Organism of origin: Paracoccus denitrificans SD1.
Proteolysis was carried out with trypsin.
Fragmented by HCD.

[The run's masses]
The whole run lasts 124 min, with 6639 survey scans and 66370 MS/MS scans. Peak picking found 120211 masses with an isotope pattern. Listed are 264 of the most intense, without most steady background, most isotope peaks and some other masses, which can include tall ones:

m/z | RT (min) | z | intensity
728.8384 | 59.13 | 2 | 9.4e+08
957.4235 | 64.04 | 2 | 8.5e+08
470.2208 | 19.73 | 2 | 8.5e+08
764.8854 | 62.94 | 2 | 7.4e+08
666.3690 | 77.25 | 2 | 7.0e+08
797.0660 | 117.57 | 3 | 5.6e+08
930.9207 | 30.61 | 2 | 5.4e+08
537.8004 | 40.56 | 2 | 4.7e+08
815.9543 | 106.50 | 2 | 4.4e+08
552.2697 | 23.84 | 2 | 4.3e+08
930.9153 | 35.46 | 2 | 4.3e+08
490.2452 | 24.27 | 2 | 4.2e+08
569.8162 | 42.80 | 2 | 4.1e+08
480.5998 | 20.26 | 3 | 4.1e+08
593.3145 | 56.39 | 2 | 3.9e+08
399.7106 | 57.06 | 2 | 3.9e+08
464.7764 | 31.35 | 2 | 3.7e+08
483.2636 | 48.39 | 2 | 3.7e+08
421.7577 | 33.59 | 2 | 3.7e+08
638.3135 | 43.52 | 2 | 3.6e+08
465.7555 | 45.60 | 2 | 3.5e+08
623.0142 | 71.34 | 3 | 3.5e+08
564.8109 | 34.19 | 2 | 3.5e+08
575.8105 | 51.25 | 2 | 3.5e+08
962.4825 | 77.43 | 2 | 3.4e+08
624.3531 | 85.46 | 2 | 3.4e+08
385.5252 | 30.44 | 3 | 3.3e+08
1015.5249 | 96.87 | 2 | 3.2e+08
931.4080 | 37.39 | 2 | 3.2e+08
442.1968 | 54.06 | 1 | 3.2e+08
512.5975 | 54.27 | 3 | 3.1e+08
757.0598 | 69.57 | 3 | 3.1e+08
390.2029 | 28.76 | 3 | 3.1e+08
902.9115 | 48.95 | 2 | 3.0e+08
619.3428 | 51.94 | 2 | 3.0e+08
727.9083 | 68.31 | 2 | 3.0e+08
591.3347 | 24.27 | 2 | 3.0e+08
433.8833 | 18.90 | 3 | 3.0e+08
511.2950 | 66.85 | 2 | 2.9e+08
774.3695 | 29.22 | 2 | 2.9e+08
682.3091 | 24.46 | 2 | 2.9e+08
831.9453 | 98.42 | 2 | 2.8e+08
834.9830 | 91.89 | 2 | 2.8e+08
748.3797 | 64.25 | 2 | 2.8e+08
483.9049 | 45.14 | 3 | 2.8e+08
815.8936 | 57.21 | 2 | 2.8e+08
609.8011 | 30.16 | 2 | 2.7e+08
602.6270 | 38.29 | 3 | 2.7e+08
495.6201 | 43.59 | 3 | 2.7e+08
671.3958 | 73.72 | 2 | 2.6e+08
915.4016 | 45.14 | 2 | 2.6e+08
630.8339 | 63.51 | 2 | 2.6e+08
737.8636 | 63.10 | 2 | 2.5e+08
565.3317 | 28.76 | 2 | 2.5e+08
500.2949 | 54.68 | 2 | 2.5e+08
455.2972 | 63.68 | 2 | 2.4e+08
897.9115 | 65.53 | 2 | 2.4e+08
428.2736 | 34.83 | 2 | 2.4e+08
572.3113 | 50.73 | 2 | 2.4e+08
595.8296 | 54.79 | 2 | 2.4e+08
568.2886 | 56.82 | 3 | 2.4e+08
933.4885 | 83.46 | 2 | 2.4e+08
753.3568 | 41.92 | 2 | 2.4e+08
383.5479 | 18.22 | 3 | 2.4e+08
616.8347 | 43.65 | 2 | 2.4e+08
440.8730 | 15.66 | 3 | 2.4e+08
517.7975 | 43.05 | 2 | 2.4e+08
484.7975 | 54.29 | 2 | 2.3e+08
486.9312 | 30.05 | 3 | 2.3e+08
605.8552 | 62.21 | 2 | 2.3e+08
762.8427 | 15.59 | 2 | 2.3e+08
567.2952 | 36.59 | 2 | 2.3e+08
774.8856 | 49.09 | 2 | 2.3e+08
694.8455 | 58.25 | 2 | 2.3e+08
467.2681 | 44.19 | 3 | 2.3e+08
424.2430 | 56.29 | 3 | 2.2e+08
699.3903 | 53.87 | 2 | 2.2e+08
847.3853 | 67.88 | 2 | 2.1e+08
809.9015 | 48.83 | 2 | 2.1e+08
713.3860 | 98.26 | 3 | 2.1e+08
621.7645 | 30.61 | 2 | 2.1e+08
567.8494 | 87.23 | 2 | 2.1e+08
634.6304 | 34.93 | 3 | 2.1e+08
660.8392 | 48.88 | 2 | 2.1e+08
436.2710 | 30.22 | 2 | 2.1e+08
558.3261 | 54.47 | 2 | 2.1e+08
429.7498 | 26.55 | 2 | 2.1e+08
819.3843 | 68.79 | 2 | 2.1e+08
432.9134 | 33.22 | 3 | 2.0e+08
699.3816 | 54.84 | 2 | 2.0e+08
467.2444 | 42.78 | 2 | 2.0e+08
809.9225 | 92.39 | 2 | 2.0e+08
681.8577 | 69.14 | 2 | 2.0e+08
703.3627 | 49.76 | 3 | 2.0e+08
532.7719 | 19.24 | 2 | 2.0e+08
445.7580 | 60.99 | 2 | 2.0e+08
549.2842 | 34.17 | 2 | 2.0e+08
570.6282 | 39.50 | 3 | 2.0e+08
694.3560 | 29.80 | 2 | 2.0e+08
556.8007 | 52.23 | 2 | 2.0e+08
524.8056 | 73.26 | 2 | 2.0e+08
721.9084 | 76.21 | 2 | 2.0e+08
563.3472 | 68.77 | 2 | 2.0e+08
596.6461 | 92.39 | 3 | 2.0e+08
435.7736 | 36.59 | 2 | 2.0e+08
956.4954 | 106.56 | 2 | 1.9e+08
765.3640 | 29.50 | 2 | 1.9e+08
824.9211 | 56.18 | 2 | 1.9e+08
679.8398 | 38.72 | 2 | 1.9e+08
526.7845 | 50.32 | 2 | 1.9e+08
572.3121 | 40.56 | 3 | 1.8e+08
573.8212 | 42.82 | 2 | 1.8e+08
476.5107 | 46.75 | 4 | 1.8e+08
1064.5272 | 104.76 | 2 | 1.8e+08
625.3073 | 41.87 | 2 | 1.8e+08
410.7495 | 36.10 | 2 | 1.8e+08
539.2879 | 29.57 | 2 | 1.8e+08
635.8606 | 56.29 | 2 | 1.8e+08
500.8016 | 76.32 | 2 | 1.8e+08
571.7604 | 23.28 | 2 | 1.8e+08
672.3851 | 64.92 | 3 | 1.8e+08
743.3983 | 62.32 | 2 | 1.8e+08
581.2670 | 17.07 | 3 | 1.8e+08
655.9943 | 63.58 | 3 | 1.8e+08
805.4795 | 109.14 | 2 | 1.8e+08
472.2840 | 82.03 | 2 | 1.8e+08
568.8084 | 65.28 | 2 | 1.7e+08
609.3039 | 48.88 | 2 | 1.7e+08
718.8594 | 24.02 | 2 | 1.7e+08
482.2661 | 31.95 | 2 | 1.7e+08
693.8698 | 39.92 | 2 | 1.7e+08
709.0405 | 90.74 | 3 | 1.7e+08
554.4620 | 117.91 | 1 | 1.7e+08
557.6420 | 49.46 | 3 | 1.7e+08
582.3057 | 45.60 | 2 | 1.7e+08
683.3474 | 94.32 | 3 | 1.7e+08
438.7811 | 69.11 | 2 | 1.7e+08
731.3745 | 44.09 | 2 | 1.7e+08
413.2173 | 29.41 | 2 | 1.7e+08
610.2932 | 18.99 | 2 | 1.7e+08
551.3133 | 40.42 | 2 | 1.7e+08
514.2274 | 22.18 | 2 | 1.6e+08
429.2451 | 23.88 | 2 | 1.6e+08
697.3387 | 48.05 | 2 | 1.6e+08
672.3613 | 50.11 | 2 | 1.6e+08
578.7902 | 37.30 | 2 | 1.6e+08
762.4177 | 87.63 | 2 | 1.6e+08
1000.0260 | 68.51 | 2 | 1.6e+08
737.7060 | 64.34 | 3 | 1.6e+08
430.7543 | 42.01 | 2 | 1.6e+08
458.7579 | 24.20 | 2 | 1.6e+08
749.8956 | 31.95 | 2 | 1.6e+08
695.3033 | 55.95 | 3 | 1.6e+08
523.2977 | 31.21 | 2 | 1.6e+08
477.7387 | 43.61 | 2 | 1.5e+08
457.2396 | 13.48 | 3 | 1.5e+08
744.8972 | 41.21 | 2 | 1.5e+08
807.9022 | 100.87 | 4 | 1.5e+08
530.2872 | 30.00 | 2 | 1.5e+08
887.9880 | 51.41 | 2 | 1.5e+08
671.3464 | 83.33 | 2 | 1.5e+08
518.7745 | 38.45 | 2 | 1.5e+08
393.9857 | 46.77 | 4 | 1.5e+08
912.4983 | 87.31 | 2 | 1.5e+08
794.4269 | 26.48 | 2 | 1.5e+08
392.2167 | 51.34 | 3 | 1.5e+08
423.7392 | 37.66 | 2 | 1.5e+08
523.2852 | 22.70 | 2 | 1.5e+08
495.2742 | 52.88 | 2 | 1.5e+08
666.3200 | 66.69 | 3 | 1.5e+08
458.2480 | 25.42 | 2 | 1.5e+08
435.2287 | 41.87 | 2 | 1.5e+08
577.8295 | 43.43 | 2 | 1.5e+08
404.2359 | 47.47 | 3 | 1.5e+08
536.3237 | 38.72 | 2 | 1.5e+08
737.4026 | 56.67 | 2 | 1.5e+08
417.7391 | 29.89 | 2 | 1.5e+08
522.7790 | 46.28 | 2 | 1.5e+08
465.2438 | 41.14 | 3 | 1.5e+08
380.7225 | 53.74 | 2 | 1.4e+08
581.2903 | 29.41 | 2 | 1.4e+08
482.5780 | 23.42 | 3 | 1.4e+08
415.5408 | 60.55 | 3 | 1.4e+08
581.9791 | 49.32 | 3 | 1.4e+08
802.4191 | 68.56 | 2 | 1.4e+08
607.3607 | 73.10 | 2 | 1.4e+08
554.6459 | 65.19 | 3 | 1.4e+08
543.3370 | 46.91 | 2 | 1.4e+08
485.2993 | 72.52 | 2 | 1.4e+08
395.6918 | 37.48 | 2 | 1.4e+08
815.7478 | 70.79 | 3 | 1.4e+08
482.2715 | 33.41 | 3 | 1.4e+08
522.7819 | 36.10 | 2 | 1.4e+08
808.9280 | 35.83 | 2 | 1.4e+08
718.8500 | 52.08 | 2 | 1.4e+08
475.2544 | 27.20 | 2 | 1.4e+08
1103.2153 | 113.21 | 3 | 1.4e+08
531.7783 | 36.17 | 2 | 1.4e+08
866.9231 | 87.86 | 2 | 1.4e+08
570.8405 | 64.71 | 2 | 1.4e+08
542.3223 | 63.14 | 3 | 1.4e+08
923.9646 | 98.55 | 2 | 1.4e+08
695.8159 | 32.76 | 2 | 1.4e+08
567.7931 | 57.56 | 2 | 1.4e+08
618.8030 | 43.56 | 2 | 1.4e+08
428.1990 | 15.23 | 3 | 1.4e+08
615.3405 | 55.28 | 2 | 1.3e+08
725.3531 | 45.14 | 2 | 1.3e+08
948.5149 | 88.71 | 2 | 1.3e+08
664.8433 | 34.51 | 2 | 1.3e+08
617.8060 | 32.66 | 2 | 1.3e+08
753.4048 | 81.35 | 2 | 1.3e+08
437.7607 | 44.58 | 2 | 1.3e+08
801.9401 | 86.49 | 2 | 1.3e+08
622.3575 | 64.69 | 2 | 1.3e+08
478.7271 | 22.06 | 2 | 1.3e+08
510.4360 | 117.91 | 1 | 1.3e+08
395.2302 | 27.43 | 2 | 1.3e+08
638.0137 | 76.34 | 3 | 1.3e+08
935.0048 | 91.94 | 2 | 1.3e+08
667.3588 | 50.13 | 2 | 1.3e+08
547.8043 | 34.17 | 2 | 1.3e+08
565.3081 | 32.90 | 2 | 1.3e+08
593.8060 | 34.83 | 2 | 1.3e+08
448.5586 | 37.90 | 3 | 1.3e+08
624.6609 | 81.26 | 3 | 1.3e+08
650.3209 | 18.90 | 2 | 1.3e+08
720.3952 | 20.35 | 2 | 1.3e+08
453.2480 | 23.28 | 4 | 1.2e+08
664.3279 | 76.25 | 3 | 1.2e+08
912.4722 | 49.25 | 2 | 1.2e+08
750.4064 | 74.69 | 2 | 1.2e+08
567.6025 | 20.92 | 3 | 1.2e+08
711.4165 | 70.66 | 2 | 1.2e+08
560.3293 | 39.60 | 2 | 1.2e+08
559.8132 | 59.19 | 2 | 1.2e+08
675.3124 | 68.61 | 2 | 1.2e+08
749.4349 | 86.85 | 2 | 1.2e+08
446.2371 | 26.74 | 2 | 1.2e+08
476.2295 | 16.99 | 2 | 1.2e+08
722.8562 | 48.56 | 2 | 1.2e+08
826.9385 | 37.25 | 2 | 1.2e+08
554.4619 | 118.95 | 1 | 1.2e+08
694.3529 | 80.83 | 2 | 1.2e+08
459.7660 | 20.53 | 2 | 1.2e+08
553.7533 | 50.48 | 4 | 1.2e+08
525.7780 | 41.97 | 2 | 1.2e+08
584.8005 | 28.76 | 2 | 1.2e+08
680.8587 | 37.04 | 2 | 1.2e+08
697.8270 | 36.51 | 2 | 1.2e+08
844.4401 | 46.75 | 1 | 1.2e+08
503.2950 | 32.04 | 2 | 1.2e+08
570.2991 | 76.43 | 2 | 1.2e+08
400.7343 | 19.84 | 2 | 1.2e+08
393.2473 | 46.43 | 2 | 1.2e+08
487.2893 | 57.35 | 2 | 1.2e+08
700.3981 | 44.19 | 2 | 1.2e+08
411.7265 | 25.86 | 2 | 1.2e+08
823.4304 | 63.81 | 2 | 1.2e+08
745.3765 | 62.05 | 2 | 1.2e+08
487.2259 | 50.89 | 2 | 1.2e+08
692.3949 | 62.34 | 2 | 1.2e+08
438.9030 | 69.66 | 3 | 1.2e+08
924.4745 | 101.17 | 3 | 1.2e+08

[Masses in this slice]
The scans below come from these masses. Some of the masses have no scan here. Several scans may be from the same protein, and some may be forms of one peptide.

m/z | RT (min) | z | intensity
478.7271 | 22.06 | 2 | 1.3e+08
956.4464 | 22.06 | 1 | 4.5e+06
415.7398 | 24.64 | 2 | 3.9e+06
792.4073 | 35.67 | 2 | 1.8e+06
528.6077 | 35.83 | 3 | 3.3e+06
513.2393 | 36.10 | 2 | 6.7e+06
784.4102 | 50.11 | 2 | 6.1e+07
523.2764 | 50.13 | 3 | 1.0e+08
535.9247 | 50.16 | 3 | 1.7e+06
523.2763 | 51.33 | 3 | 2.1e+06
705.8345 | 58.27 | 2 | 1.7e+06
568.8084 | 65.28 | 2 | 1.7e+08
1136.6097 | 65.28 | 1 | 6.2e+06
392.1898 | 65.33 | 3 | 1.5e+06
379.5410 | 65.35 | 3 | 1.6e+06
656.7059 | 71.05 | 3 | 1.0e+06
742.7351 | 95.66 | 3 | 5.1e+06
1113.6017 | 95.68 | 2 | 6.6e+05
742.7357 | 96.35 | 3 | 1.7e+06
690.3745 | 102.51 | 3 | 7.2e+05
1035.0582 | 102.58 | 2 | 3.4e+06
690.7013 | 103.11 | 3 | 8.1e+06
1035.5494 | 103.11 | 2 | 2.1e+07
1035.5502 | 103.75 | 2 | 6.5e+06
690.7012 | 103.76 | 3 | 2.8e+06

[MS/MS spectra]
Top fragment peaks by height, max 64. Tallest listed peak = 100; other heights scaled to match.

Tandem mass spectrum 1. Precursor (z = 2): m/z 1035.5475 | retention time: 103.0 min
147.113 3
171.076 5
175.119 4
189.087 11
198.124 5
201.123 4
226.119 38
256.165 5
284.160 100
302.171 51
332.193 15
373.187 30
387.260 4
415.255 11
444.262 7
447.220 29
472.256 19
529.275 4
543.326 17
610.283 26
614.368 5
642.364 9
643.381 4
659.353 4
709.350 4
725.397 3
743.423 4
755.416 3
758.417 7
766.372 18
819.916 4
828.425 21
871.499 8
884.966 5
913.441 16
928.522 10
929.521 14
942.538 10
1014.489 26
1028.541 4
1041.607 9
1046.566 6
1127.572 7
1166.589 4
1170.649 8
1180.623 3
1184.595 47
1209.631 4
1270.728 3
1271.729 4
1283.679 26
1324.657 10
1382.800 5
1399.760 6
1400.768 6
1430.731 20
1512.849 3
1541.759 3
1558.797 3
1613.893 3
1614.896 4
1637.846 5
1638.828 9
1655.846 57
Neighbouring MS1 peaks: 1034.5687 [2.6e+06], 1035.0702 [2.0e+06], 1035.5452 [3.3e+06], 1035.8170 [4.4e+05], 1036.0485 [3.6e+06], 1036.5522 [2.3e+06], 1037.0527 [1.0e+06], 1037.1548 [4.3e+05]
Fragment ions: [(147.11, "y1"), (332.19, "y3"), (447.22, "y4"), (610.28, "y5"), (709.35, "y6"), (766.37, "y7"), (913.44, "y8"), (1014.49, "y9"), (1127.57, "y10"), (1184.60, "y11"), (1430.73, "y13"), (1558.80, "y14"), (1655.85, "y15"), (828.43, "y15++"), (884.97, "y16++"), (189.09, "b2"), (302.17, "b3"), (415.26, "b4"), (1166.59, "y11-H2O"), (1541.76, "y14-NH3"), (1637.85, "y15-H2O"), (1638.83, "y15-NH3"), (819.92, "y15-NH3++"), (171.08, "b2-H2O"), (284.16, "b3-H2O"), (387.26, "a4"), (198.12, "int(PQ-CO)"), (226.12, "int(PQ)"), (373.19, "int(PQF)"), (472.26, "int(PQFV)"), (529.28, "int(PQFVG)"), (642.36, "int(PQFVGL)")]
Peptide call: STILPQFVGLTFGVYN[Deamidated]GQK (high)
Protein: Small ribosomal subunit protein uS19 (rpsS, A1B031)

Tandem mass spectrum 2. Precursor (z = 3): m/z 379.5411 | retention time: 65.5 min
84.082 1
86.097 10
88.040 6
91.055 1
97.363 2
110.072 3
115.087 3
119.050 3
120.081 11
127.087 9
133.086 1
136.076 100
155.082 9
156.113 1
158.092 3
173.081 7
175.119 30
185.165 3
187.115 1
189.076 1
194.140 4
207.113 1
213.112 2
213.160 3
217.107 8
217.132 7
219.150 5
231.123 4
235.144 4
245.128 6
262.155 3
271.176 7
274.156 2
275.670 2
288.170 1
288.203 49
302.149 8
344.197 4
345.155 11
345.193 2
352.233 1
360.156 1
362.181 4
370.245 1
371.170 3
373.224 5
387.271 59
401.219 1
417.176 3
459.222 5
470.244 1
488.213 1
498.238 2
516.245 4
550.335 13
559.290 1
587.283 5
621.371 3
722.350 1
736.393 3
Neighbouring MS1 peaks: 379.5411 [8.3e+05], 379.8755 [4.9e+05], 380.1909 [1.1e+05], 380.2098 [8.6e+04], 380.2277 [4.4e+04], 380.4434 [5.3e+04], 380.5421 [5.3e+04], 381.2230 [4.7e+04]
Fragment ions: [(175.12, "y1"), (288.20, "y2"), (387.27, "y3"), (194.14, "y3++"), (550.34, "y4"), (275.67, "y4++"), (621.37, "y5"), (736.39, "y6"), (155.08, "b2"), (302.15, "b3"), (401.22, "b4"), (516.25, "b5"), (587.28, "b6"), (158.09, "y1-NH3"), (271.18, "y2-NH3"), (370.25, "y3-NH3"), (498.24, "b5-H2O"), (127.09, "a2"), (274.16, "a3"), (373.22, "a4"), (559.29, "a6"), (185.17, "int(VL-CO)"), (213.16, "int(VL)"), (217.13, "int(PF-CO)"), (245.13, "int(PF)"), (344.20, "int(PFV)"), (459.22, "int(PFVD)"), (86.10, "immonium L/I"), (88.04, "immonium D"), (120.08, "immonium F"), (136.08, "immonium Y")]
Peptide call: GPFVDAYVLR (high)
Protein: Small ribosomal subunit protein uS19 (rpsS, A1B031)

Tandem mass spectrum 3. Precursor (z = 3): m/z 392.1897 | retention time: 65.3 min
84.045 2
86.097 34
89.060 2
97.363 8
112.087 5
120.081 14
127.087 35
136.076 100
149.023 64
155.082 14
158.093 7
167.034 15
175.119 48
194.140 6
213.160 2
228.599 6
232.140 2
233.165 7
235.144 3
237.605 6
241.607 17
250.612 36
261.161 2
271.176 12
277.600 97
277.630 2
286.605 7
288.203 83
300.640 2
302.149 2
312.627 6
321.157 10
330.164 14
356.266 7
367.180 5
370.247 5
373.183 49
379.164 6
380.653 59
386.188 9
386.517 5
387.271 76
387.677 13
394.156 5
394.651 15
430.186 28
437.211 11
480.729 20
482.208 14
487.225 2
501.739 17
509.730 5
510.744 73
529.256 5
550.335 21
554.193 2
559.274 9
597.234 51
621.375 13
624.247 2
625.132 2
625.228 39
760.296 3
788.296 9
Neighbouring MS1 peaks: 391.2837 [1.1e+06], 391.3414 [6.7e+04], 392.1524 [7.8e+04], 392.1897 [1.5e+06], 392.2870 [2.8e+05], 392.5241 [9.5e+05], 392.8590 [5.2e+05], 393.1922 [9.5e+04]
Compared with scan 2, the neutral mass is about 37.95 Da heavier. Shared peaks include that scan's b2, b3, y1, y2, y3, y3++, y4 and y5. Shifted by that mass: that scan's b5 to 554.19, b6 to 625.23.
Fragment ions: [(175.12, "y1"), (288.20, "y2"), (387.27, "y3"), (194.14, "y3++"), (550.34, "y4"), (621.38, "y5"), (387.68, "y6++"), (437.21, "y7++"), (510.74, "y8++"), (559.27, "y9++"), (373.18, "y9+++"), (155.08, "b2"), (302.15, "b3"), (554.19, "b5"), (625.23, "b6"), (788.30, "b7"), (158.09, "y1-NH3"), (271.18, "y2-NH3"), (370.25, "y3-NH3"), (379.16, "y6-NH3++"), (501.74, "y8-H2O++"), (127.09, "a2"), (597.23, "a6"), (760.30, "a7"), (386.19, "p-H2O+++"), (386.52, "p-NH3+++"), (213.16, "int(VL)"), (86.10, "immonium L/I"), (112.09, "immonium R-NH3"), (120.08, "immonium F"), (136.08, "immonium Y")]
Peptide call: GPFVDAYVLR with a calcium ion in place of two protons (+37.947 Da) (unlocalised) (fairly high)
Protein: Small ribosomal subunit protein uS19 (rpsS, A1B031)

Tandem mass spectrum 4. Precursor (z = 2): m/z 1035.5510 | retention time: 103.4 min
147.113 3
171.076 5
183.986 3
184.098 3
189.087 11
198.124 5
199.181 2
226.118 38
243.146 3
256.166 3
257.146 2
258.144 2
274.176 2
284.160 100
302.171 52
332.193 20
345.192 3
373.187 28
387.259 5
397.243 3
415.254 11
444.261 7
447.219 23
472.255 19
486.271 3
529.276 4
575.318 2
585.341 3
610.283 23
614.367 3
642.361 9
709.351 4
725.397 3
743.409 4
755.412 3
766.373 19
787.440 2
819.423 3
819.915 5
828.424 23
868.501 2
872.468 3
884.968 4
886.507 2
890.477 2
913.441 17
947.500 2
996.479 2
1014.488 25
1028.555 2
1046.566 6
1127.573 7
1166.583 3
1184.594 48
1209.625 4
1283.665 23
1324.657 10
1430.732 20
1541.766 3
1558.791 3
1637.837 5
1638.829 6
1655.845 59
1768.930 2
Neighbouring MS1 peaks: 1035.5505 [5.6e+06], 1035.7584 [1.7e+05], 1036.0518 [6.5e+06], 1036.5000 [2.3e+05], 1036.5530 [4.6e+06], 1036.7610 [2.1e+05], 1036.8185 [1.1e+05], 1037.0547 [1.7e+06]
Same precursor as scan 1 and at about the same time. Recurring here: scan 1's y9, y10, y11, y13, y14, y15, y15++ and y16++.
Fragment ions: [(147.11, "y1"), (332.19, "y3"), (447.22, "y4"), (610.28, "y5"), (709.35, "y6"), (766.37, "y7"), (913.44, "y8"), (1014.49, "y9"), (1127.57, "y10"), (1184.59, "y11"), (1283.67, "y12"), (1430.73, "y13"), (1558.79, "y14"), (1655.85, "y15"), (828.42, "y15++"), (1768.93, "y16"), (884.97, "y16++"), (189.09, "b2"), (302.17, "b3"), (415.25, "b4"), (787.44, "b7"), (886.51, "b8"), (258.14, "y2-NH3"), (996.48, "y9-H2O"), (1166.58, "y11-H2O"), (1541.77, "y14-NH3"), (1637.84, "y15-H2O"), (1638.83, "y15-NH3"), (819.42, "y15-H2O++"), (819.92, "y15-NH3++"), (171.08, "b2-H2O"), (284.16, "b3-H2O"), (397.24, "b4-H2O"), (274.18, "a3"), (387.26, "a4"), (198.12, "int(PQ-CO)"), (226.12, "int(PQ)"), (373.19, "int(PQF)"), (472.26, "int(PQFV)"), (486.27, "int(LPQF)"), (529.28, "int(PQFVG)"), (642.36, "int(PQFVGL)")]
Peptide call: STILPQFVGLTFGVYN[Deamidated]GQK (high)
Protein: Small ribosomal subunit protein uS19 (rpsS, A1B031)

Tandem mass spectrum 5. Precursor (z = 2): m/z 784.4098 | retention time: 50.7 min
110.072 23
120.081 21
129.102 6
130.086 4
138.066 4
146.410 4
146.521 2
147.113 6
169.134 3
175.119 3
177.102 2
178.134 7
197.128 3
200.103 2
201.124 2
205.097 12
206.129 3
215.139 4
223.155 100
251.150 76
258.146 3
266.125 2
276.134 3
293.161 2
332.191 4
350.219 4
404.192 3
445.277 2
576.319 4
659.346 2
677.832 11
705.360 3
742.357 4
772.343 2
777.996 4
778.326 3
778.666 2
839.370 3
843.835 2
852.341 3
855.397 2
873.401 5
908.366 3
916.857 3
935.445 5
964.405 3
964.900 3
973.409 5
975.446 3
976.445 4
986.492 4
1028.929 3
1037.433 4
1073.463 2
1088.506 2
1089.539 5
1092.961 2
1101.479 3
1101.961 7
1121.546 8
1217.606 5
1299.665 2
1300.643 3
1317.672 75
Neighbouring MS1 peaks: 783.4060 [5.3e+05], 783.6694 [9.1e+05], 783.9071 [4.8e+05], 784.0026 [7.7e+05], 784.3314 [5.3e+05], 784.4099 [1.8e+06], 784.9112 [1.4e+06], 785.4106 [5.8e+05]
Fragment ions: [(147.11, "y1"), (332.19, "y3"), (445.28, "y4"), (576.32, "y5"), (705.36, "y6"), (935.45, "y8"), (1121.55, "y10"), (1317.67, "y12"), (659.35, "y12++"), (251.15, "b2"), (129.10, "y1-H2O"), (130.09, "y1-NH3"), (258.15, "y2-NH3"), (1299.67, "y12-H2O"), (1300.64, "y12-NH3"), (223.16, "a2"), (169.13, "int(PV-CO)"), (197.13, "int(PV)"), (201.12, "int(VT)"), (110.07, "immonium H")]
Peptide call: HIPVSVTEEMIGQK (high)
Protein: Small ribosomal subunit protein uS19 (rpsS, A1B031)

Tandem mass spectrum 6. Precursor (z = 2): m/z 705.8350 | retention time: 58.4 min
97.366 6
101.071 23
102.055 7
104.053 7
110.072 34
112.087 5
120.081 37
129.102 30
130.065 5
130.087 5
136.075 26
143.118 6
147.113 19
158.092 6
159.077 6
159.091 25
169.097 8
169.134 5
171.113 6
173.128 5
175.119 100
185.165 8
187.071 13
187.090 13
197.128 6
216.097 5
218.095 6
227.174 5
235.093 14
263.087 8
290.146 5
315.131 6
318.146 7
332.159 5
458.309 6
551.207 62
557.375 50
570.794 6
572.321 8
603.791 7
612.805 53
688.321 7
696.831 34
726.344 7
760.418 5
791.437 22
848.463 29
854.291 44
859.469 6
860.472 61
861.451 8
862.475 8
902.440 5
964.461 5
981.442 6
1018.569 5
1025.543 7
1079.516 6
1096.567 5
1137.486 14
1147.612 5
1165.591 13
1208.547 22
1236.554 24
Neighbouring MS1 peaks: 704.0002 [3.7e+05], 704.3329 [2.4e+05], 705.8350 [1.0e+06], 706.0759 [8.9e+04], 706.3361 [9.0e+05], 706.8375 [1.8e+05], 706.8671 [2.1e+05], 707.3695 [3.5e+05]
Fragment ions: nothing assigned
Peptide call: unidentified

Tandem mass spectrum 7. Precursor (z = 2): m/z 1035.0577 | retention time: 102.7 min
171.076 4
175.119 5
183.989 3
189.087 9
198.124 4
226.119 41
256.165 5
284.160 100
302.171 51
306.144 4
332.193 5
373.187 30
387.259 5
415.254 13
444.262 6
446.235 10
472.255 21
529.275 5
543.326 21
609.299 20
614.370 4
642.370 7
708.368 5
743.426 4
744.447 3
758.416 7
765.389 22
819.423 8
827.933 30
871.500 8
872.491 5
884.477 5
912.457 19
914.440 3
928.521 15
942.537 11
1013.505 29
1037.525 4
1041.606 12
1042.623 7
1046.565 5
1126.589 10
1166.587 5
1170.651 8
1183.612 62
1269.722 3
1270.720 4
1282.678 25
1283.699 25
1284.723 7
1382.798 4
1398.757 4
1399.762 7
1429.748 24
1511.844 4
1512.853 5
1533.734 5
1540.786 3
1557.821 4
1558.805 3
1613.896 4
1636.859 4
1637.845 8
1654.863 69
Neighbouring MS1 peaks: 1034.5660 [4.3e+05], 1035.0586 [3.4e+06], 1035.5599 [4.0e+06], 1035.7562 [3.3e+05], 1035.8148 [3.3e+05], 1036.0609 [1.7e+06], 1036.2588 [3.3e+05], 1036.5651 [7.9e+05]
Relative to scan 1, this peptide measures about 0.98 Da lighter. The peaks in common include scan 1's b2, b3, b4 and y3. Shifted by that mass: that scan's y4 to 446.24, y5 to 609.30, y6 to 708.37, y7 to 765.39, y8 to 912.46.
Fragment ions: [(332.19, "y3"), (446.24, "y4"), (609.30, "y5"), (708.37, "y6"), (765.39, "y7"), (912.46, "y8"), (1013.51, "y9"), (1126.59, "y10"), (1183.61, "y11"), (1282.68, "y12"), (1429.75, "y13"), (1654.86, "y15"), (827.93, "y15++"), (884.48, "y16++"), (189.09, "b2"), (302.17, "b3"), (415.25, "b4"), (1166.59, "y11-NH3"), (1540.79, "y14-NH3"), (1636.86, "y15-H2O"), (1637.85, "y15-NH3"), (819.42, "y15-NH3++"), (171.08, "b2-H2O"), (284.16, "b3-H2O"), (387.26, "a4"), (198.12, "int(PQ-CO)"), (226.12, "int(PQ)"), (306.14, "int(TFG)"), (373.19, "int(PQF)"), (472.26, "int(PQFV)"), (529.28, "int(PQFVG)")]
Peptide call: STILPQFVGLTFGVYNGQK (high)
Protein: Small ribosomal subunit protein uS19 (rpsS, A1B031)
Looks chimeric with: VVGAETLEDLIGQTVPASIR, 2+, precursor 1034.57. Ions: y1 175.12, b3 256.17, y5 543.33, y8 871.50, y9 928.52, y10 1041.61, y12 1269.72, y13 1398.76, y14 1511.84

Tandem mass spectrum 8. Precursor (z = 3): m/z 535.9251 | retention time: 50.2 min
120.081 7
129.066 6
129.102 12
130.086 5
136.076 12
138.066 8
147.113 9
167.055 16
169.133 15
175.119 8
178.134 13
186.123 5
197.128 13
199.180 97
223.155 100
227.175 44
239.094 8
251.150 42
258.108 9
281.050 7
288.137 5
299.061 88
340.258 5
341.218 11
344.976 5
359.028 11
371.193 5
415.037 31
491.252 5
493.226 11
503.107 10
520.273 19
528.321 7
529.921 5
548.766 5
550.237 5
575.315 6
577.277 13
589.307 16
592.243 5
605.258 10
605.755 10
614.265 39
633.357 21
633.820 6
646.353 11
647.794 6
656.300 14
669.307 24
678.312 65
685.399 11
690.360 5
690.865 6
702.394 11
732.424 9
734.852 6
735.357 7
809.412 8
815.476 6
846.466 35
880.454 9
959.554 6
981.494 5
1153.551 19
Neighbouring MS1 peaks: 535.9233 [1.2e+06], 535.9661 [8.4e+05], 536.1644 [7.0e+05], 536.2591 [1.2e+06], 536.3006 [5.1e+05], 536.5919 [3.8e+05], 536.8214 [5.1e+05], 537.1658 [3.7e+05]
Fragment ions: nothing assigned
Peptide call: no confident match

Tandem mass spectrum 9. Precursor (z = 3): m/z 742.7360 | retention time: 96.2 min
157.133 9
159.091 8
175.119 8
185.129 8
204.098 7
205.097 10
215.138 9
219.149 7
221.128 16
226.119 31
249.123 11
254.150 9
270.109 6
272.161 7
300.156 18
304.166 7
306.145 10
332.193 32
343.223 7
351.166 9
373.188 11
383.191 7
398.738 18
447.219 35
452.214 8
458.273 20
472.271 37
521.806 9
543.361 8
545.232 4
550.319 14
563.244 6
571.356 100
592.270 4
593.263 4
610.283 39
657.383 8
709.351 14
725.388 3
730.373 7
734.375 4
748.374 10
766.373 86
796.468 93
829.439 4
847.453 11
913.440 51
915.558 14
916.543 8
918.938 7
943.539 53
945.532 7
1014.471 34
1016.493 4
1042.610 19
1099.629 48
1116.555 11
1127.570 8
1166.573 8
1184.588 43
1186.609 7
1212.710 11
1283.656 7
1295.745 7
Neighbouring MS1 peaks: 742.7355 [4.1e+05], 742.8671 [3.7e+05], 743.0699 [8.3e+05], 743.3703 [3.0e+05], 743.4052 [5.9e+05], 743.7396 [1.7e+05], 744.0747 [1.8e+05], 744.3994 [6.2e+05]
Relative to scan 4, this peptide measures about 156.10 Da heavier. Recurring here: that scan's y4, y5, y6, y7, y8, y10, y11 and y12. Shifted by that mass: that scan's b3 to 458.27 (b4 here), b4 to 571.36 (b5 here), b7 to 943.54 (b8 here), b8 to 1042.61 (b9 here).
Fragment ions: [(332.19, "y3"), (447.22, "y4"), (610.28, "y5"), (709.35, "y6"), (766.37, "y7"), (913.44, "y8"), (1127.57, "y10"), (1184.59, "y11"), (1283.66, "y12"), (458.27, "b4"), (571.36, "b5"), (796.47, "b7"), (398.74, "b7++"), (943.54, "b8"), (472.27, "b8++"), (1042.61, "b9"), (521.81, "b9++"), (1099.63, "b10"), (550.32, "b10++"), (1212.71, "b11"), (657.38, "b12++"), (593.26, "y5-NH3"), (1166.57, "y11-H2O"), (221.13, "b4-NH3++"), (1295.75, "b12-H2O"), (543.36, "a5"), (205.10, "int(FG)"), (215.14, "int(TI)"), (226.12, "int(PQ)"), (249.12, "int(TF)"), (254.15, "int(GLT-H2O)"), (272.16, "int(GLT)"), (304.17, "int(FVG)"), (306.15, "int(TFG)"), (373.19, "int(PQF)")]
Peptide call: RSTILPQFVGLTFGVYN[Deamidated]GQK (high)
Protein: Small ribosomal subunit protein uS19 (rpsS, A1B031)

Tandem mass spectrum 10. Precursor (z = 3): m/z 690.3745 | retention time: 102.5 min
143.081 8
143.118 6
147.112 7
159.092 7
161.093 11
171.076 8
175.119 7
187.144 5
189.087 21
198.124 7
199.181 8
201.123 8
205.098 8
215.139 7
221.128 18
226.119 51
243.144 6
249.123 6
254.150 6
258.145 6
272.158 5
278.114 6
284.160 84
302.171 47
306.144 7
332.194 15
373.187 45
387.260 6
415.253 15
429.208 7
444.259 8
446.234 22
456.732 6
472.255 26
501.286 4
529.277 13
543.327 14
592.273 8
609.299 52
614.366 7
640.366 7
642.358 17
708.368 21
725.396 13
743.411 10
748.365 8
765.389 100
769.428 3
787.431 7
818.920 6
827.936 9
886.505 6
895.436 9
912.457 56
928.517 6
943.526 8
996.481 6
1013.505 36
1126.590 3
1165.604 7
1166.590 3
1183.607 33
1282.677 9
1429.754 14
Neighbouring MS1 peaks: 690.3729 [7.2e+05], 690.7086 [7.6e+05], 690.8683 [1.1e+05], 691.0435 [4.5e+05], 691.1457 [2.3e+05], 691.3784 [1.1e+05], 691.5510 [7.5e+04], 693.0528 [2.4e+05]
Same neutral mass as scan 7, at another charge and at about the same time. Recurring here: scan 7's y7, y8, y9, y10, y11, y12, y13 and y15++.
Fragment ions: [(147.11, "y1"), (332.19, "y3"), (446.23, "y4"), (609.30, "y5"), (708.37, "y6"), (765.39, "y7"), (912.46, "y8"), (456.73, "y8++"), (1013.51, "y9"), (1126.59, "y10"), (1183.61, "y11"), (1282.68, "y12"), (1429.75, "y13"), (827.94, "y15++"), (189.09, "b2"), (302.17, "b3"), (415.25, "b4"), (640.37, "b6"), (787.43, "b7"), (886.51, "b8"), (943.53, "b9"), (258.15, "y2-NH3"), (429.21, "y4-NH3"), (592.27, "y5-NH3"), (748.37, "y7-NH3"), (895.44, "y8-NH3"), (996.48, "y9-NH3"), (1165.60, "y11-H2O"), (1166.59, "y11-NH3"), (818.92, "y15-H2O++"), (171.08, "b2-H2O"), (284.16, "b3-H2O"), (769.43, "b7-H2O"), (161.09, "a2"), (387.26, "a4"), (187.14, "int(TI-CO)"), (198.12, "int(PQ-CO)"), (205.10, "int(FG)"), (215.14, "int(TI)"), (221.13, "int(TF-CO)"), (226.12, "int(PQ)"), (249.12, "int(TF)"), (254.15, "int(GLT-H2O)"), (272.16, "int(GLT)"), (278.11, "int(YN)"), (306.14, "int(TFG)"), (373.19, "int(PQF)"), (472.26, "int(PQFV)"), (529.28, "int(PQFVG)"), (642.36, "int(PQFVGL)")]
Peptide call: STILPQFVGLTFGVYNGQK (high)
Protein: Small ribosomal subunit protein uS19 (rpsS, A1B031)

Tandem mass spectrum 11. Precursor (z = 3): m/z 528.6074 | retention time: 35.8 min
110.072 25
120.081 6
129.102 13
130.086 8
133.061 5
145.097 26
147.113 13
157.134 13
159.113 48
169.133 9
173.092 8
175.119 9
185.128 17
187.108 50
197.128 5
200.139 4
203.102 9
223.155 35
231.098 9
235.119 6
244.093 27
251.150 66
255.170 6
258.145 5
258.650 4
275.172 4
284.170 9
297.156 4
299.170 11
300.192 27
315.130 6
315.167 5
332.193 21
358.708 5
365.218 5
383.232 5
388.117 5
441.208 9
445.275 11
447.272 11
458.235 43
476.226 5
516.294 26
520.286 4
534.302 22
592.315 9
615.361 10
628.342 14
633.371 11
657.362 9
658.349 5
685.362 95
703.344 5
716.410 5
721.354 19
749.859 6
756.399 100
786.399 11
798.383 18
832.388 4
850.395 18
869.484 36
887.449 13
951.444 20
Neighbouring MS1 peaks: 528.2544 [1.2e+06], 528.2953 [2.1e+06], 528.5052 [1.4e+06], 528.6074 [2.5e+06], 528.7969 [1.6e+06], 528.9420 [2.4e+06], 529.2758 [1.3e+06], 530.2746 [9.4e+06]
Compared with scan 5, this peptide measures about 16.00 Da heavier. Recurring here: scan 5's b2, y1, y3 and y4. Moved by the same mass: scan 5's y5 to 592.32, y6 to 721.35, y8 to 951.44.
Fragment ions: [(147.11, "y1"), (275.17, "y2"), (332.19, "y3"), (445.28, "y4"), (592.32, "y5"), (721.35, "y6"), (850.40, "y7"), (951.44, "y8"), (476.23, "y8++"), (251.15, "b2"), (447.27, "b4"), (534.30, "b5"), (633.37, "b6"), (129.10, "y1-H2O"), (130.09, "y1-NH3"), (258.15, "y2-NH3"), (315.17, "y3-NH3"), (703.34, "y6-H2O"), (786.40, "y7-CH4SO"), (832.39, "y7-H2O"), (887.45, "y8-CH4SO"), (516.29, "b5-H2O"), (258.65, "b5-H2O++"), (615.36, "b6-H2O"), (716.41, "b7-H2O"), (358.71, "b7-H2O++"), (223.16, "a2"), (299.17, "int(IGQ)"), (110.07, "immonium H")]
Peptide call: HIPVSVTEEM[Oxidation]IGQK (high)
Protein: Small ribosomal subunit protein uS19 (rpsS, A1B031)

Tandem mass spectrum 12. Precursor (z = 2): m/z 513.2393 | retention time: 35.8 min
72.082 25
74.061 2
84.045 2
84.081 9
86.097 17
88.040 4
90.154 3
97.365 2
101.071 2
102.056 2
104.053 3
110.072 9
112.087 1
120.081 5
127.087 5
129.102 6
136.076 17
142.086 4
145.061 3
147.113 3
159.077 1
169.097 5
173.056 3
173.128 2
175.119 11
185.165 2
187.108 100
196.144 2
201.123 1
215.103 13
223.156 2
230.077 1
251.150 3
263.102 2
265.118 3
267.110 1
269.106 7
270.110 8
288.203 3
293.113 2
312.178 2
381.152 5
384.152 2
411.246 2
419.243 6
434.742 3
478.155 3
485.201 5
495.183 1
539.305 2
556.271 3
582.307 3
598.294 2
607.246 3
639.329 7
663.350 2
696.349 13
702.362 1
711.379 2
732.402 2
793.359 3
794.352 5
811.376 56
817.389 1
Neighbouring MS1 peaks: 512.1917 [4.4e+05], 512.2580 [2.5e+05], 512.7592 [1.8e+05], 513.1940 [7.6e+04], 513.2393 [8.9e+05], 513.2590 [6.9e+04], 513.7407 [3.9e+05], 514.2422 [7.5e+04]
Fragment ions: nothing assigned
Peptide call: not identified

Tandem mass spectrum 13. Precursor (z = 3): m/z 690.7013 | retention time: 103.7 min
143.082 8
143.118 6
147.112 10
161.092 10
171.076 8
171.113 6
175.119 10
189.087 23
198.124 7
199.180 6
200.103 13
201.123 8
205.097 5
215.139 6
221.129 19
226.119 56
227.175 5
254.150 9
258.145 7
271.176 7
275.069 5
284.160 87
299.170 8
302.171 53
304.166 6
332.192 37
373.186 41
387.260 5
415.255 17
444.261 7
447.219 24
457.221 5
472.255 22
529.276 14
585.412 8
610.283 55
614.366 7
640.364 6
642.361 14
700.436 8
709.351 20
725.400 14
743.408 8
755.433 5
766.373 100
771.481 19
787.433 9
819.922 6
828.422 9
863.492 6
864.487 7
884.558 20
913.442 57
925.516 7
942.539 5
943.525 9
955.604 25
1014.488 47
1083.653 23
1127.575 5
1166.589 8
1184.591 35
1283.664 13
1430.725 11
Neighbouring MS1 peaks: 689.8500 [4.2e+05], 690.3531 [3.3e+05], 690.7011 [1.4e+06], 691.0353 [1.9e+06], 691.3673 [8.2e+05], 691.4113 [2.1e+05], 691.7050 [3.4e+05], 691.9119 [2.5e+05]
The same neutral mass as scan 1, at another charge. The peaks in common include scan 1's y6, y7, y8, y9, y10, y11, y13 and y15++.
Fragment ions: [(147.11, "y1"), (332.19, "y3"), (447.22, "y4"), (610.28, "y5"), (709.35, "y6"), (766.37, "y7"), (913.44, "y8"), (457.22, "y8++"), (1014.49, "y9"), (1127.58, "y10"), (1184.59, "y11"), (1283.66, "y12"), (1430.73, "y13"), (828.42, "y15++"), (189.09, "b2"), (302.17, "b3"), (415.26, "b4"), (640.36, "b6"), (787.43, "b7"), (943.53, "b9"), (258.15, "y2-NH3"), (1166.59, "y11-H2O"), (171.08, "b2-H2O"), (284.16, "b3-H2O"), (925.52, "b9-H2O"), (161.09, "a2"), (387.26, "a4"), (143.12, "int(GL-CO)"), (171.11, "int(GL)"), (198.12, "int(PQ-CO)"), (199.18, "int(IL-CO)"), (205.10, "int(FG)"), (215.14, "int(TI)"), (226.12, "int(PQ)"), (227.18, "int(IL)"), (304.17, "int(FVG)"), (373.19, "int(PQF)"), (472.26, "int(PQFV)"), (529.28, "int(PQFVG)"), (642.36, "int(PQFVGL)")]
Peptide call: STILPQFVGLTFGVYN[Deamidated]GQK (high)
Protein: Small ribosomal subunit protein uS19 (rpsS, A1B031)

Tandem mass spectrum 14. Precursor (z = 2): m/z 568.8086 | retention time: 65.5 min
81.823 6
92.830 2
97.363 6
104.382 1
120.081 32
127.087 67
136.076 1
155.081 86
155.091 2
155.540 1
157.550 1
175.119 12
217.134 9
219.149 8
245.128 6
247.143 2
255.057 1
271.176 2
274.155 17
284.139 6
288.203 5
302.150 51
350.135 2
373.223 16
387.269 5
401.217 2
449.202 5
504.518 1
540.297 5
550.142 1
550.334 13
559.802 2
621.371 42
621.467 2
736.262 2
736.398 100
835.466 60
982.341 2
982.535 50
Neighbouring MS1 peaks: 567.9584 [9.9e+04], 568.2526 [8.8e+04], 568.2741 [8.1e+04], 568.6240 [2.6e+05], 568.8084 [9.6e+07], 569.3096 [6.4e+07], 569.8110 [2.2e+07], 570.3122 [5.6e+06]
Same neutral mass as scan 2, in a different charge state and at about the same time. The peaks in common include that scan's b3, b4, y1, y2, y3, y4, y5 and y6.
Fragment ions: [(175.12, "y1"), (288.20, "y2"), (387.27, "y3"), (550.33, "y4"), (621.37, "y5"), (736.40, "y6"), (835.47, "y7"), (982.54, "y8"), (540.30, "y9++"), (155.08, "b2"), (302.15, "b3"), (401.22, "b4"), (271.18, "y2-NH3"), (284.14, "b3-H2O"), (127.09, "a2"), (274.16, "a3"), (373.22, "a4"), (559.80, "p-H2O++"), (217.13, "int(PF-CO)"), (219.15, "int(FV-CO)"), (245.13, "int(PF)"), (247.14, "int(FV)"), (350.14, "int(DAY)"), (449.20, "int(VDAY)"), (120.08, "immonium F"), (136.08, "immonium Y")]
Peptide call: GPFVDAYVLR (high)
Protein: Small ribosomal subunit protein uS19 (rpsS, A1B031)

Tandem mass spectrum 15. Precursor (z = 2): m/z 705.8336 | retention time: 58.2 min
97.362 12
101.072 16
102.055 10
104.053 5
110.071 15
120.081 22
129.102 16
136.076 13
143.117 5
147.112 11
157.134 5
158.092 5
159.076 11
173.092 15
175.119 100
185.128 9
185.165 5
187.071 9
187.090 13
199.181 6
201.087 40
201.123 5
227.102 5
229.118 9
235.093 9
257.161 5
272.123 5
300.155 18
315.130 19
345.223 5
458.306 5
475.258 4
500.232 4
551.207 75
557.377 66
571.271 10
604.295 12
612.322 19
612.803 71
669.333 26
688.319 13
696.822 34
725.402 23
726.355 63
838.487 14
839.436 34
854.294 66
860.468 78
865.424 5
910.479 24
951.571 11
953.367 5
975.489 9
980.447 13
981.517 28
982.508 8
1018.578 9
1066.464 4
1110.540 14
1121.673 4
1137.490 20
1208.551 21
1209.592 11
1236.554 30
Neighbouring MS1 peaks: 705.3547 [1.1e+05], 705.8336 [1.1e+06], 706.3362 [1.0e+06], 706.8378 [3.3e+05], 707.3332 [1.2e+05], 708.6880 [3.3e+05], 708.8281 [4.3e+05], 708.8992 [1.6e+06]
Fragment ions: nothing assigned
Peptide call: no confident match

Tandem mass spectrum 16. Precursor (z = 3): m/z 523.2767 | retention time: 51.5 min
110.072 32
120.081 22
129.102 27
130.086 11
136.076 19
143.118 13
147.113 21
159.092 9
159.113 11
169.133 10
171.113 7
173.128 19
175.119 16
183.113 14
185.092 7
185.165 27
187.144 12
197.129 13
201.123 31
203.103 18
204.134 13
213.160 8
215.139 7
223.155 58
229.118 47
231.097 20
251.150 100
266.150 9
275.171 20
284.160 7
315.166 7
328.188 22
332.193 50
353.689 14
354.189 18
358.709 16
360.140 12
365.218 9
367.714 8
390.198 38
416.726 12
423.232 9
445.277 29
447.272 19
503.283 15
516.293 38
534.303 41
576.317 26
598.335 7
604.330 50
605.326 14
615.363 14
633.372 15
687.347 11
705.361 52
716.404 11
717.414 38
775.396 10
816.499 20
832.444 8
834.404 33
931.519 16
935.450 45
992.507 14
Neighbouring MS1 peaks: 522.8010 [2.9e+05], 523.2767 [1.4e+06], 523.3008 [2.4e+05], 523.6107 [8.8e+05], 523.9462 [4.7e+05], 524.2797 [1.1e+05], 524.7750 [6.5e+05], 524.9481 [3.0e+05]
Same neutral mass as scan 5, in a different charge state. Shared peaks include that scan's b2, y1, y3, y4, y5, y6 and y8.
Fragment ions: [(147.11, "y1"), (275.17, "y2"), (332.19, "y3"), (445.28, "y4"), (576.32, "y5"), (705.36, "y6"), (834.40, "y7"), (935.45, "y8"), (251.15, "b2"), (447.27, "b4"), (534.30, "b5"), (633.37, "b6"), (367.71, "b7++"), (992.51, "b9"), (129.10, "y1-H2O"), (130.09, "y1-NH3"), (315.17, "y3-NH3"), (687.35, "y6-H2O"), (516.29, "b5-H2O"), (615.36, "b6-H2O"), (716.40, "b7-H2O"), (358.71, "b7-H2O++"), (423.23, "b8-H2O++"), (223.16, "a2"), (143.12, "int(IG-CO)"), (169.13, "int(PV-CO)"), (171.11, "int(IG)"), (173.13, "int(VT-CO)"), (183.11, "int(VT-H2O)"), (197.13, "int(PV)"), (201.12, "int(VT)"), (203.10, "int(TE-CO)"), (231.10, "int(TE)"), (266.15, "int(PVS-H2O)"), (284.16, "int(PVS)"), (360.14, "int(TEE)"), (110.07, "immonium H")]
Peptide call: HIPVSVTEEMIGQK (high)
Protein: Small ribosomal subunit protein uS19 (rpsS, A1B031)

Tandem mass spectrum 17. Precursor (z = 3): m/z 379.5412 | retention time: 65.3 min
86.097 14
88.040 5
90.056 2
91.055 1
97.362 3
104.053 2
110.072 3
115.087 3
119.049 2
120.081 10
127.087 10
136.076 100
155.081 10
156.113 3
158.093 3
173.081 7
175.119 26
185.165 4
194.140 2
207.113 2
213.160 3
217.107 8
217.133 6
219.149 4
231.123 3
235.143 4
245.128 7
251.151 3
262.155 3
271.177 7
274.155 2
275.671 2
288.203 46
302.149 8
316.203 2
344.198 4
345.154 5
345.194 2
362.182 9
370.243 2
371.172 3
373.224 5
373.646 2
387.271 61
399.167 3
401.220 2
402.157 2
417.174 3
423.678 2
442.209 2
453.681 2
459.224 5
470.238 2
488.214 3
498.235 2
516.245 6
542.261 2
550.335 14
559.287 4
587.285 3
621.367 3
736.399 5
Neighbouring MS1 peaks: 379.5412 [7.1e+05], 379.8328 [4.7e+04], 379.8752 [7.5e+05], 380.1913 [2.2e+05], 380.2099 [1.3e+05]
Same precursor as scan 2 and at about the same time. The peaks in common include that scan's y1, y2, y3, y3++, y4, y4++, y5 and y6.
Fragment ions: [(175.12, "y1"), (288.20, "y2"), (387.27, "y3"), (194.14, "y3++"), (550.34, "y4"), (275.67, "y4++"), (621.37, "y5"), (736.40, "y6"), (155.08, "b2"), (302.15, "b3"), (401.22, "b4"), (516.25, "b5"), (587.29, "b6"), (158.09, "y1-NH3"), (271.18, "y2-NH3"), (370.24, "y3-NH3"), (498.24, "b5-H2O"), (127.09, "a2"), (274.16, "a3"), (373.22, "a4"), (559.29, "a6"), (185.17, "int(VL-CO)"), (213.16, "int(VL)"), (217.13, "int(PF-CO)"), (245.13, "int(PF)"), (344.20, "int(PFV)"), (459.22, "int(PFVD)"), (86.10, "immonium L/I"), (88.04, "immonium D"), (120.08, "immonium F"), (136.08, "immonium Y")]
Peptide call: GPFVDAYVLR (high)
Protein: Small ribosomal subunit protein uS19 (rpsS, A1B031)

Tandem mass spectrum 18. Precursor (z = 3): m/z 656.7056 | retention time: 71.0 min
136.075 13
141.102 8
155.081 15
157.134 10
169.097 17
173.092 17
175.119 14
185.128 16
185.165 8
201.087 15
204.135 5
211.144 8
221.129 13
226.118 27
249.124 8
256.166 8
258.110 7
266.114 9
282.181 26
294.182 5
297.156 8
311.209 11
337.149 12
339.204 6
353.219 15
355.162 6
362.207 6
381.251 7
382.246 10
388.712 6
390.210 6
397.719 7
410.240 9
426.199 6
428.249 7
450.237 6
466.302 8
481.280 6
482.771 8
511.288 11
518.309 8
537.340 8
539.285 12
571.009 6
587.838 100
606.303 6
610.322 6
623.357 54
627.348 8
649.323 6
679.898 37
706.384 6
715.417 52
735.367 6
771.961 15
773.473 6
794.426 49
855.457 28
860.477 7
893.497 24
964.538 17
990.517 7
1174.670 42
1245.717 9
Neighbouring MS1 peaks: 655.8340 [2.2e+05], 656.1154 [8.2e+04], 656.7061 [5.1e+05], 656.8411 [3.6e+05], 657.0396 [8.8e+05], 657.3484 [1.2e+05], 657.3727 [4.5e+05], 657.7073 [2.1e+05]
Fragment ions: [(175.12, "y1"), (390.21, "y3"), (397.72, "y7++"), (893.50, "y8"), (964.54, "y9"), (482.77, "y9++"), (587.84, "y11++"), (1245.72, "y12"), (623.36, "y12++"), (679.90, "y13++"), (715.42, "y14++"), (771.96, "y15++"), (571.01, "y17+++"), (201.09, "b2"), (258.11, "b3"), (355.16, "b4"), (426.20, "b5"), (539.29, "b6"), (610.32, "b7"), (1174.67, "b13"), (388.71, "y7-H2O++"), (337.15, "b4-H2O"), (173.09, "a2"), (511.29, "a6"), (141.10, "int(PA-CO)"), (155.08, "int(GP)"), (157.13, "int(AL-CO)"), (169.10, "int(PA)"), (185.13, "int(AL)"), (211.14, "int(PL)"), (226.12, "int(GPA)"), (256.17, "int(ALA)"), (282.18, "int(PAL)"), (339.20, "int(GPAL)"), (353.22, "int(PALA)"), (381.25, "int(PLAV)"), (466.30, "int(PALAL)"), (518.31, "int(PLAVH)"), (537.34, "int(PALALA)")]
Peptide call: AEGPALALAPLAVHPAVQSR (high)
Protein: GCN5-related N-acetyltransferase (Pden_3695, A1B8B8)
Looks chimeric with: LREDILDLGQADGHVLIDGETGTGK, 4+, precursor 656.34. Ions: y2 204.14, y4 362.21, b5 627.35, b7 855.46, y10 990.52

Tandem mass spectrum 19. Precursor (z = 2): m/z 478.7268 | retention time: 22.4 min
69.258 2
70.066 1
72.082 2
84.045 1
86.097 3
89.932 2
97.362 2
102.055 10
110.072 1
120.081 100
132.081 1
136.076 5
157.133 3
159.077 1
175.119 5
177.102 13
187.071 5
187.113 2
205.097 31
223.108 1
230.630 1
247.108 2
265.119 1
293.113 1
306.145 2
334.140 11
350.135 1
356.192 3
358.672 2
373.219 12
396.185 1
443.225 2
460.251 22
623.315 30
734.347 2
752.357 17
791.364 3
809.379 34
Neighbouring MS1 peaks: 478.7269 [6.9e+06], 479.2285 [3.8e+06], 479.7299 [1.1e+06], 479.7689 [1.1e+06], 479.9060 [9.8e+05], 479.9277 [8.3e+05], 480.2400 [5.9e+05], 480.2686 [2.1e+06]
Fragment ions: [(175.12, "y1"), (373.22, "y3"), (460.25, "y4"), (230.63, "y4++"), (623.32, "y5"), (752.36, "y6"), (809.38, "y7"), (205.10, "b2"), (334.14, "b3"), (356.19, "y3-NH3"), (443.23, "y4-NH3"), (734.35, "y6-H2O"), (791.36, "y7-H2O"), (396.19, "y7-H2O++"), (177.10, "a2"), (306.15, "a3"), (159.08, "int(GE-CO)"), (187.07, "int(GE)"), (265.12, "int(EY-CO)"), (293.11, "int(EY)"), (350.14, "int(GEY)"), (70.07, "immonium P"), (84.05, "immonium E-H2O"), (102.06, "immonium E"), (120.08, "immonium F"), (136.08, "immonium Y")]
Peptide call: FGEYSPTR (high)
Protein: Small ribosomal subunit protein uS19 (rpsS, A1B031)

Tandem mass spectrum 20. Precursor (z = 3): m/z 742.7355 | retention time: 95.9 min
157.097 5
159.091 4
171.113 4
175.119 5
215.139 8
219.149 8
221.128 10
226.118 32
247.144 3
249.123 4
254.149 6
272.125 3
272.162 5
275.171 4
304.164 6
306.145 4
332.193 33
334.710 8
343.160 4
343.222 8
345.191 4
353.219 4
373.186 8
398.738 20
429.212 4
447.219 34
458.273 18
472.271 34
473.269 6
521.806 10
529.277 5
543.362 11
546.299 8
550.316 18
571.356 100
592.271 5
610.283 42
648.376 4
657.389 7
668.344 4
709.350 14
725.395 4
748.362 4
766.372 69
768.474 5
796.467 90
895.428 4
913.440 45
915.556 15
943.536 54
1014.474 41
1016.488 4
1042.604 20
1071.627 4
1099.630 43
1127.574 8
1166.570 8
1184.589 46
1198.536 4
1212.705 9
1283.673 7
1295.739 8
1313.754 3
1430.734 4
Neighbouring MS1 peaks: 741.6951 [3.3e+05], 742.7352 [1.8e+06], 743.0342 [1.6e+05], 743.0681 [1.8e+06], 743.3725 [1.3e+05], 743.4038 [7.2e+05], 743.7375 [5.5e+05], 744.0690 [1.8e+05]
Same precursor as scan 9 and at about the same time. Recurring here: that scan's y4, y5, y6, y7, y8, y10, y11 and y12.
Fragment ions: [(275.17, "y2"), (332.19, "y3"), (447.22, "y4"), (610.28, "y5"), (709.35, "y6"), (766.37, "y7"), (913.44, "y8"), (1127.57, "y10"), (1184.59, "y11"), (1283.67, "y12"), (1430.73, "y13"), (345.19, "b3"), (458.27, "b4"), (571.36, "b5"), (334.71, "b6++"), (796.47, "b7"), (398.74, "b7++"), (943.54, "b8"), (472.27, "b8++"), (1042.60, "b9"), (521.81, "b9++"), (1099.63, "b10"), (550.32, "b10++"), (1212.71, "b11"), (1313.75, "b12"), (657.39, "b12++"), (429.21, "y4-H2O"), (221.13, "b4-NH3++"), (1295.74, "b12-H2O"), (648.38, "b12-H2O++"), (543.36, "a5"), (768.47, "a7"), (1071.63, "a10"), (157.10, "int(VG)"), (171.11, "int(GL)"), (215.14, "int(TI)"), (219.15, "int(FV-CO)"), (226.12, "int(PQ)"), (247.14, "int(FV)"), (249.12, "int(TF)"), (254.15, "int(GLT-H2O)"), (272.16, "int(GLT)"), (304.16, "int(FVG)"), (306.15, "int(TFG)"), (373.19, "int(PQF)"), (529.28, "int(PQFVG)")]
Peptide call: RSTILPQFVGLTFGVYN[Deamidated]GQK (high)
Protein: Small ribosomal subunit protein uS19 (rpsS, A1B031)

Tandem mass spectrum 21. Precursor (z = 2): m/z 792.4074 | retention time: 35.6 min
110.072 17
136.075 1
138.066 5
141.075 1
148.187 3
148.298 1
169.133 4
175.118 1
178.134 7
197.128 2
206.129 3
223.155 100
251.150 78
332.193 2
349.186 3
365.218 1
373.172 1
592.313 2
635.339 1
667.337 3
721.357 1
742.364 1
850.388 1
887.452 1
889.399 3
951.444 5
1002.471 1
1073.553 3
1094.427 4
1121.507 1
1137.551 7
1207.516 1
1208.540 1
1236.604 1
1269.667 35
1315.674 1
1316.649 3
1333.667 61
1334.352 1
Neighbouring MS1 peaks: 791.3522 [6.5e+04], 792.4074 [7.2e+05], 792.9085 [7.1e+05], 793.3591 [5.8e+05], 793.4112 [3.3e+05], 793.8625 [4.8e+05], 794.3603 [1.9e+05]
Same neutral mass as scan 11, in a different charge state and at about the same time. Recurring here: that scan's b2, y3, y5, y6 and y8.
Fragment ions: [(332.19, "y3"), (592.31, "y5"), (721.36, "y6"), (951.44, "y8"), (1137.55, "y10"), (1236.60, "y11"), (1333.67, "y12"), (667.34, "y12++"), (251.15, "b2"), (887.45, "y8-CH4SO"), (1073.55, "y10-CH4SO"), (1269.67, "y12-CH4SO"), (1316.65, "y12-NH3"), (635.34, "y12-CH4SO++"), (223.16, "a2"), (169.13, "int(PV-CO)"), (197.13, "int(PV)"), (110.07, "immonium H")]
Peptide call: HIPVSVTEEM[Oxidation]IGQK (high)
Protein: Small ribosomal subunit protein uS19 (rpsS, A1B031)

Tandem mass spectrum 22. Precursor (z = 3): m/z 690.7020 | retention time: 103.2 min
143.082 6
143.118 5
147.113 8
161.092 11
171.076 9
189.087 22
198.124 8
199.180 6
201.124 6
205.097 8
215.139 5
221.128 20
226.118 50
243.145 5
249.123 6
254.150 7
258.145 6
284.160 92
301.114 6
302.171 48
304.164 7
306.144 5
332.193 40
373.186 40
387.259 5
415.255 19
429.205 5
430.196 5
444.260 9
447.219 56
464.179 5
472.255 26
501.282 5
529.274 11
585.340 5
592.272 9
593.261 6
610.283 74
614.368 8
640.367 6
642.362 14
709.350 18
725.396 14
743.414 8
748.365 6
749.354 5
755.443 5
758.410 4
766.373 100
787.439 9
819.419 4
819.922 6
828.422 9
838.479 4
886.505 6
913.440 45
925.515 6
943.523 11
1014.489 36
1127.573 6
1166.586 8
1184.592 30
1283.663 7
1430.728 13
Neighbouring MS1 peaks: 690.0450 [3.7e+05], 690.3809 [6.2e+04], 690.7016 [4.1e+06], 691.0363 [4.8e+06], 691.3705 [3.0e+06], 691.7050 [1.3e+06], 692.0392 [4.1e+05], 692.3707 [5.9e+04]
Same precursor as scan 13 and at about the same time. Recurring here: that scan's y7, y8, y9, y10, y11, y12, y13 and y15++.
Fragment ions: [(147.11, "y1"), (332.19, "y3"), (447.22, "y4"), (610.28, "y5"), (709.35, "y6"), (766.37, "y7"), (913.44, "y8"), (1014.49, "y9"), (1127.57, "y10"), (1184.59, "y11"), (1283.66, "y12"), (1430.73, "y13"), (828.42, "y15++"), (189.09, "b2"), (302.17, "b3"), (415.26, "b4"), (640.37, "b6"), (787.44, "b7"), (886.51, "b8"), (943.52, "b9"), (258.15, "y2-NH3"), (429.21, "y4-H2O"), (430.20, "y4-NH3"), (593.26, "y5-NH3"), (1166.59, "y11-H2O"), (819.42, "y15-H2O++"), (171.08, "b2-H2O"), (284.16, "b3-H2O"), (925.52, "b9-H2O"), (161.09, "a2"), (387.26, "a4"), (198.12, "int(PQ-CO)"), (205.10, "int(FG)"), (215.14, "int(TI)"), (221.13, "int(TF-CO)"), (226.12, "int(PQ)"), (249.12, "int(TF)"), (301.11, "int(N[Deamidated]GQ)"), (304.16, "int(FVG)"), (306.14, "int(TFG)"), (373.19, "int(PQF)"), (464.18, "int(YN[Deamidated]GQ)"), (472.26, "int(PQFV)"), (529.27, "int(PQFVG)"), (642.36, "int(PQFVGL)"), (819.92, "y15-H2O++ isotope")]
Peptide call: STILPQFVGLTFGVYN[Deamidated]GQK (high)
Protein: Small ribosomal subunit protein uS19 (rpsS, A1B031)

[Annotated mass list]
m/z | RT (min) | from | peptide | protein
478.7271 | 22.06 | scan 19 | FGEYSPTR | rpsS
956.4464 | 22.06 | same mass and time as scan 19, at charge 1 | FGEYSPTR | rpsS
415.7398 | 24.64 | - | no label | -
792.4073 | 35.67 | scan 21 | HIPVSVTEEM[Oxidation]IGQK | rpsS
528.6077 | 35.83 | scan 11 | HIPVSVTEEM[Oxidation]IGQK | rpsS
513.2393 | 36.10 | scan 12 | no label | -
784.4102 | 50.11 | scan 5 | HIPVSVTEEMIGQK | rpsS
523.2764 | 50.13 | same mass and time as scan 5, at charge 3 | HIPVSVTEEMIGQK | rpsS
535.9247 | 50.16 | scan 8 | no label | -
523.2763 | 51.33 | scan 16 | HIPVSVTEEMIGQK | rpsS
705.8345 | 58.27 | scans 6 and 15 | no label | -
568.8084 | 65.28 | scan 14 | GPFVDAYVLR | rpsS
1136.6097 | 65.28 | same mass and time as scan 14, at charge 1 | GPFVDAYVLR | rpsS
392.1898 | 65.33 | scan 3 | GPFVDAYVLR + a calcium ion in place of two protons (+37.947 Da) (site open) | rpsS
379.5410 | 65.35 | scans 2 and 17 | GPFVDAYVLR | rpsS
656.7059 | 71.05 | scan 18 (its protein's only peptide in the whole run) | AEGPALALAPLAVHPAVQSR | GCN5-related N-acetyltransferase (A1B8B8) (rests on one peptide)
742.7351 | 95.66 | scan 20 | RSTILPQFVGLTFGVYN[Deamidated]GQK | rpsS
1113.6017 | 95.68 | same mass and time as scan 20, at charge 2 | RSTILPQFVGLTFGVYN[Deamidated]GQK | rpsS
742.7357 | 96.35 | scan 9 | RSTILPQFVGLTFGVYN[Deamidated]GQK | rpsS
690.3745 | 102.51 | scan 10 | STILPQFVGLTFGVYNGQK | rpsS
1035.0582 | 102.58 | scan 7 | STILPQFVGLTFGVYNGQK | rpsS
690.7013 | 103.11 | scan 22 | STILPQFVGLTFGVYN[Deamidated]GQK | rpsS
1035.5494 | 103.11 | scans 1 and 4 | STILPQFVGLTFGVYN[Deamidated]GQK | rpsS
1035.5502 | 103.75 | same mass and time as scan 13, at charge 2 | STILPQFVGLTFGVYN[Deamidated]GQK | rpsS
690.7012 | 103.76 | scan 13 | STILPQFVGLTFGVYN[Deamidated]GQK | rpsS

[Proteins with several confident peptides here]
- Scans 1, 2, 3, 4, 5, 7, 9, 10, 11, 13, 14, 16, 17, 19, 20, 21 and 22: 5 peptides of Small ribosomal subunit protein uS19 (rpsS, A1B031). These scans cover residues 8-17 and 37-78 of its 92 residues.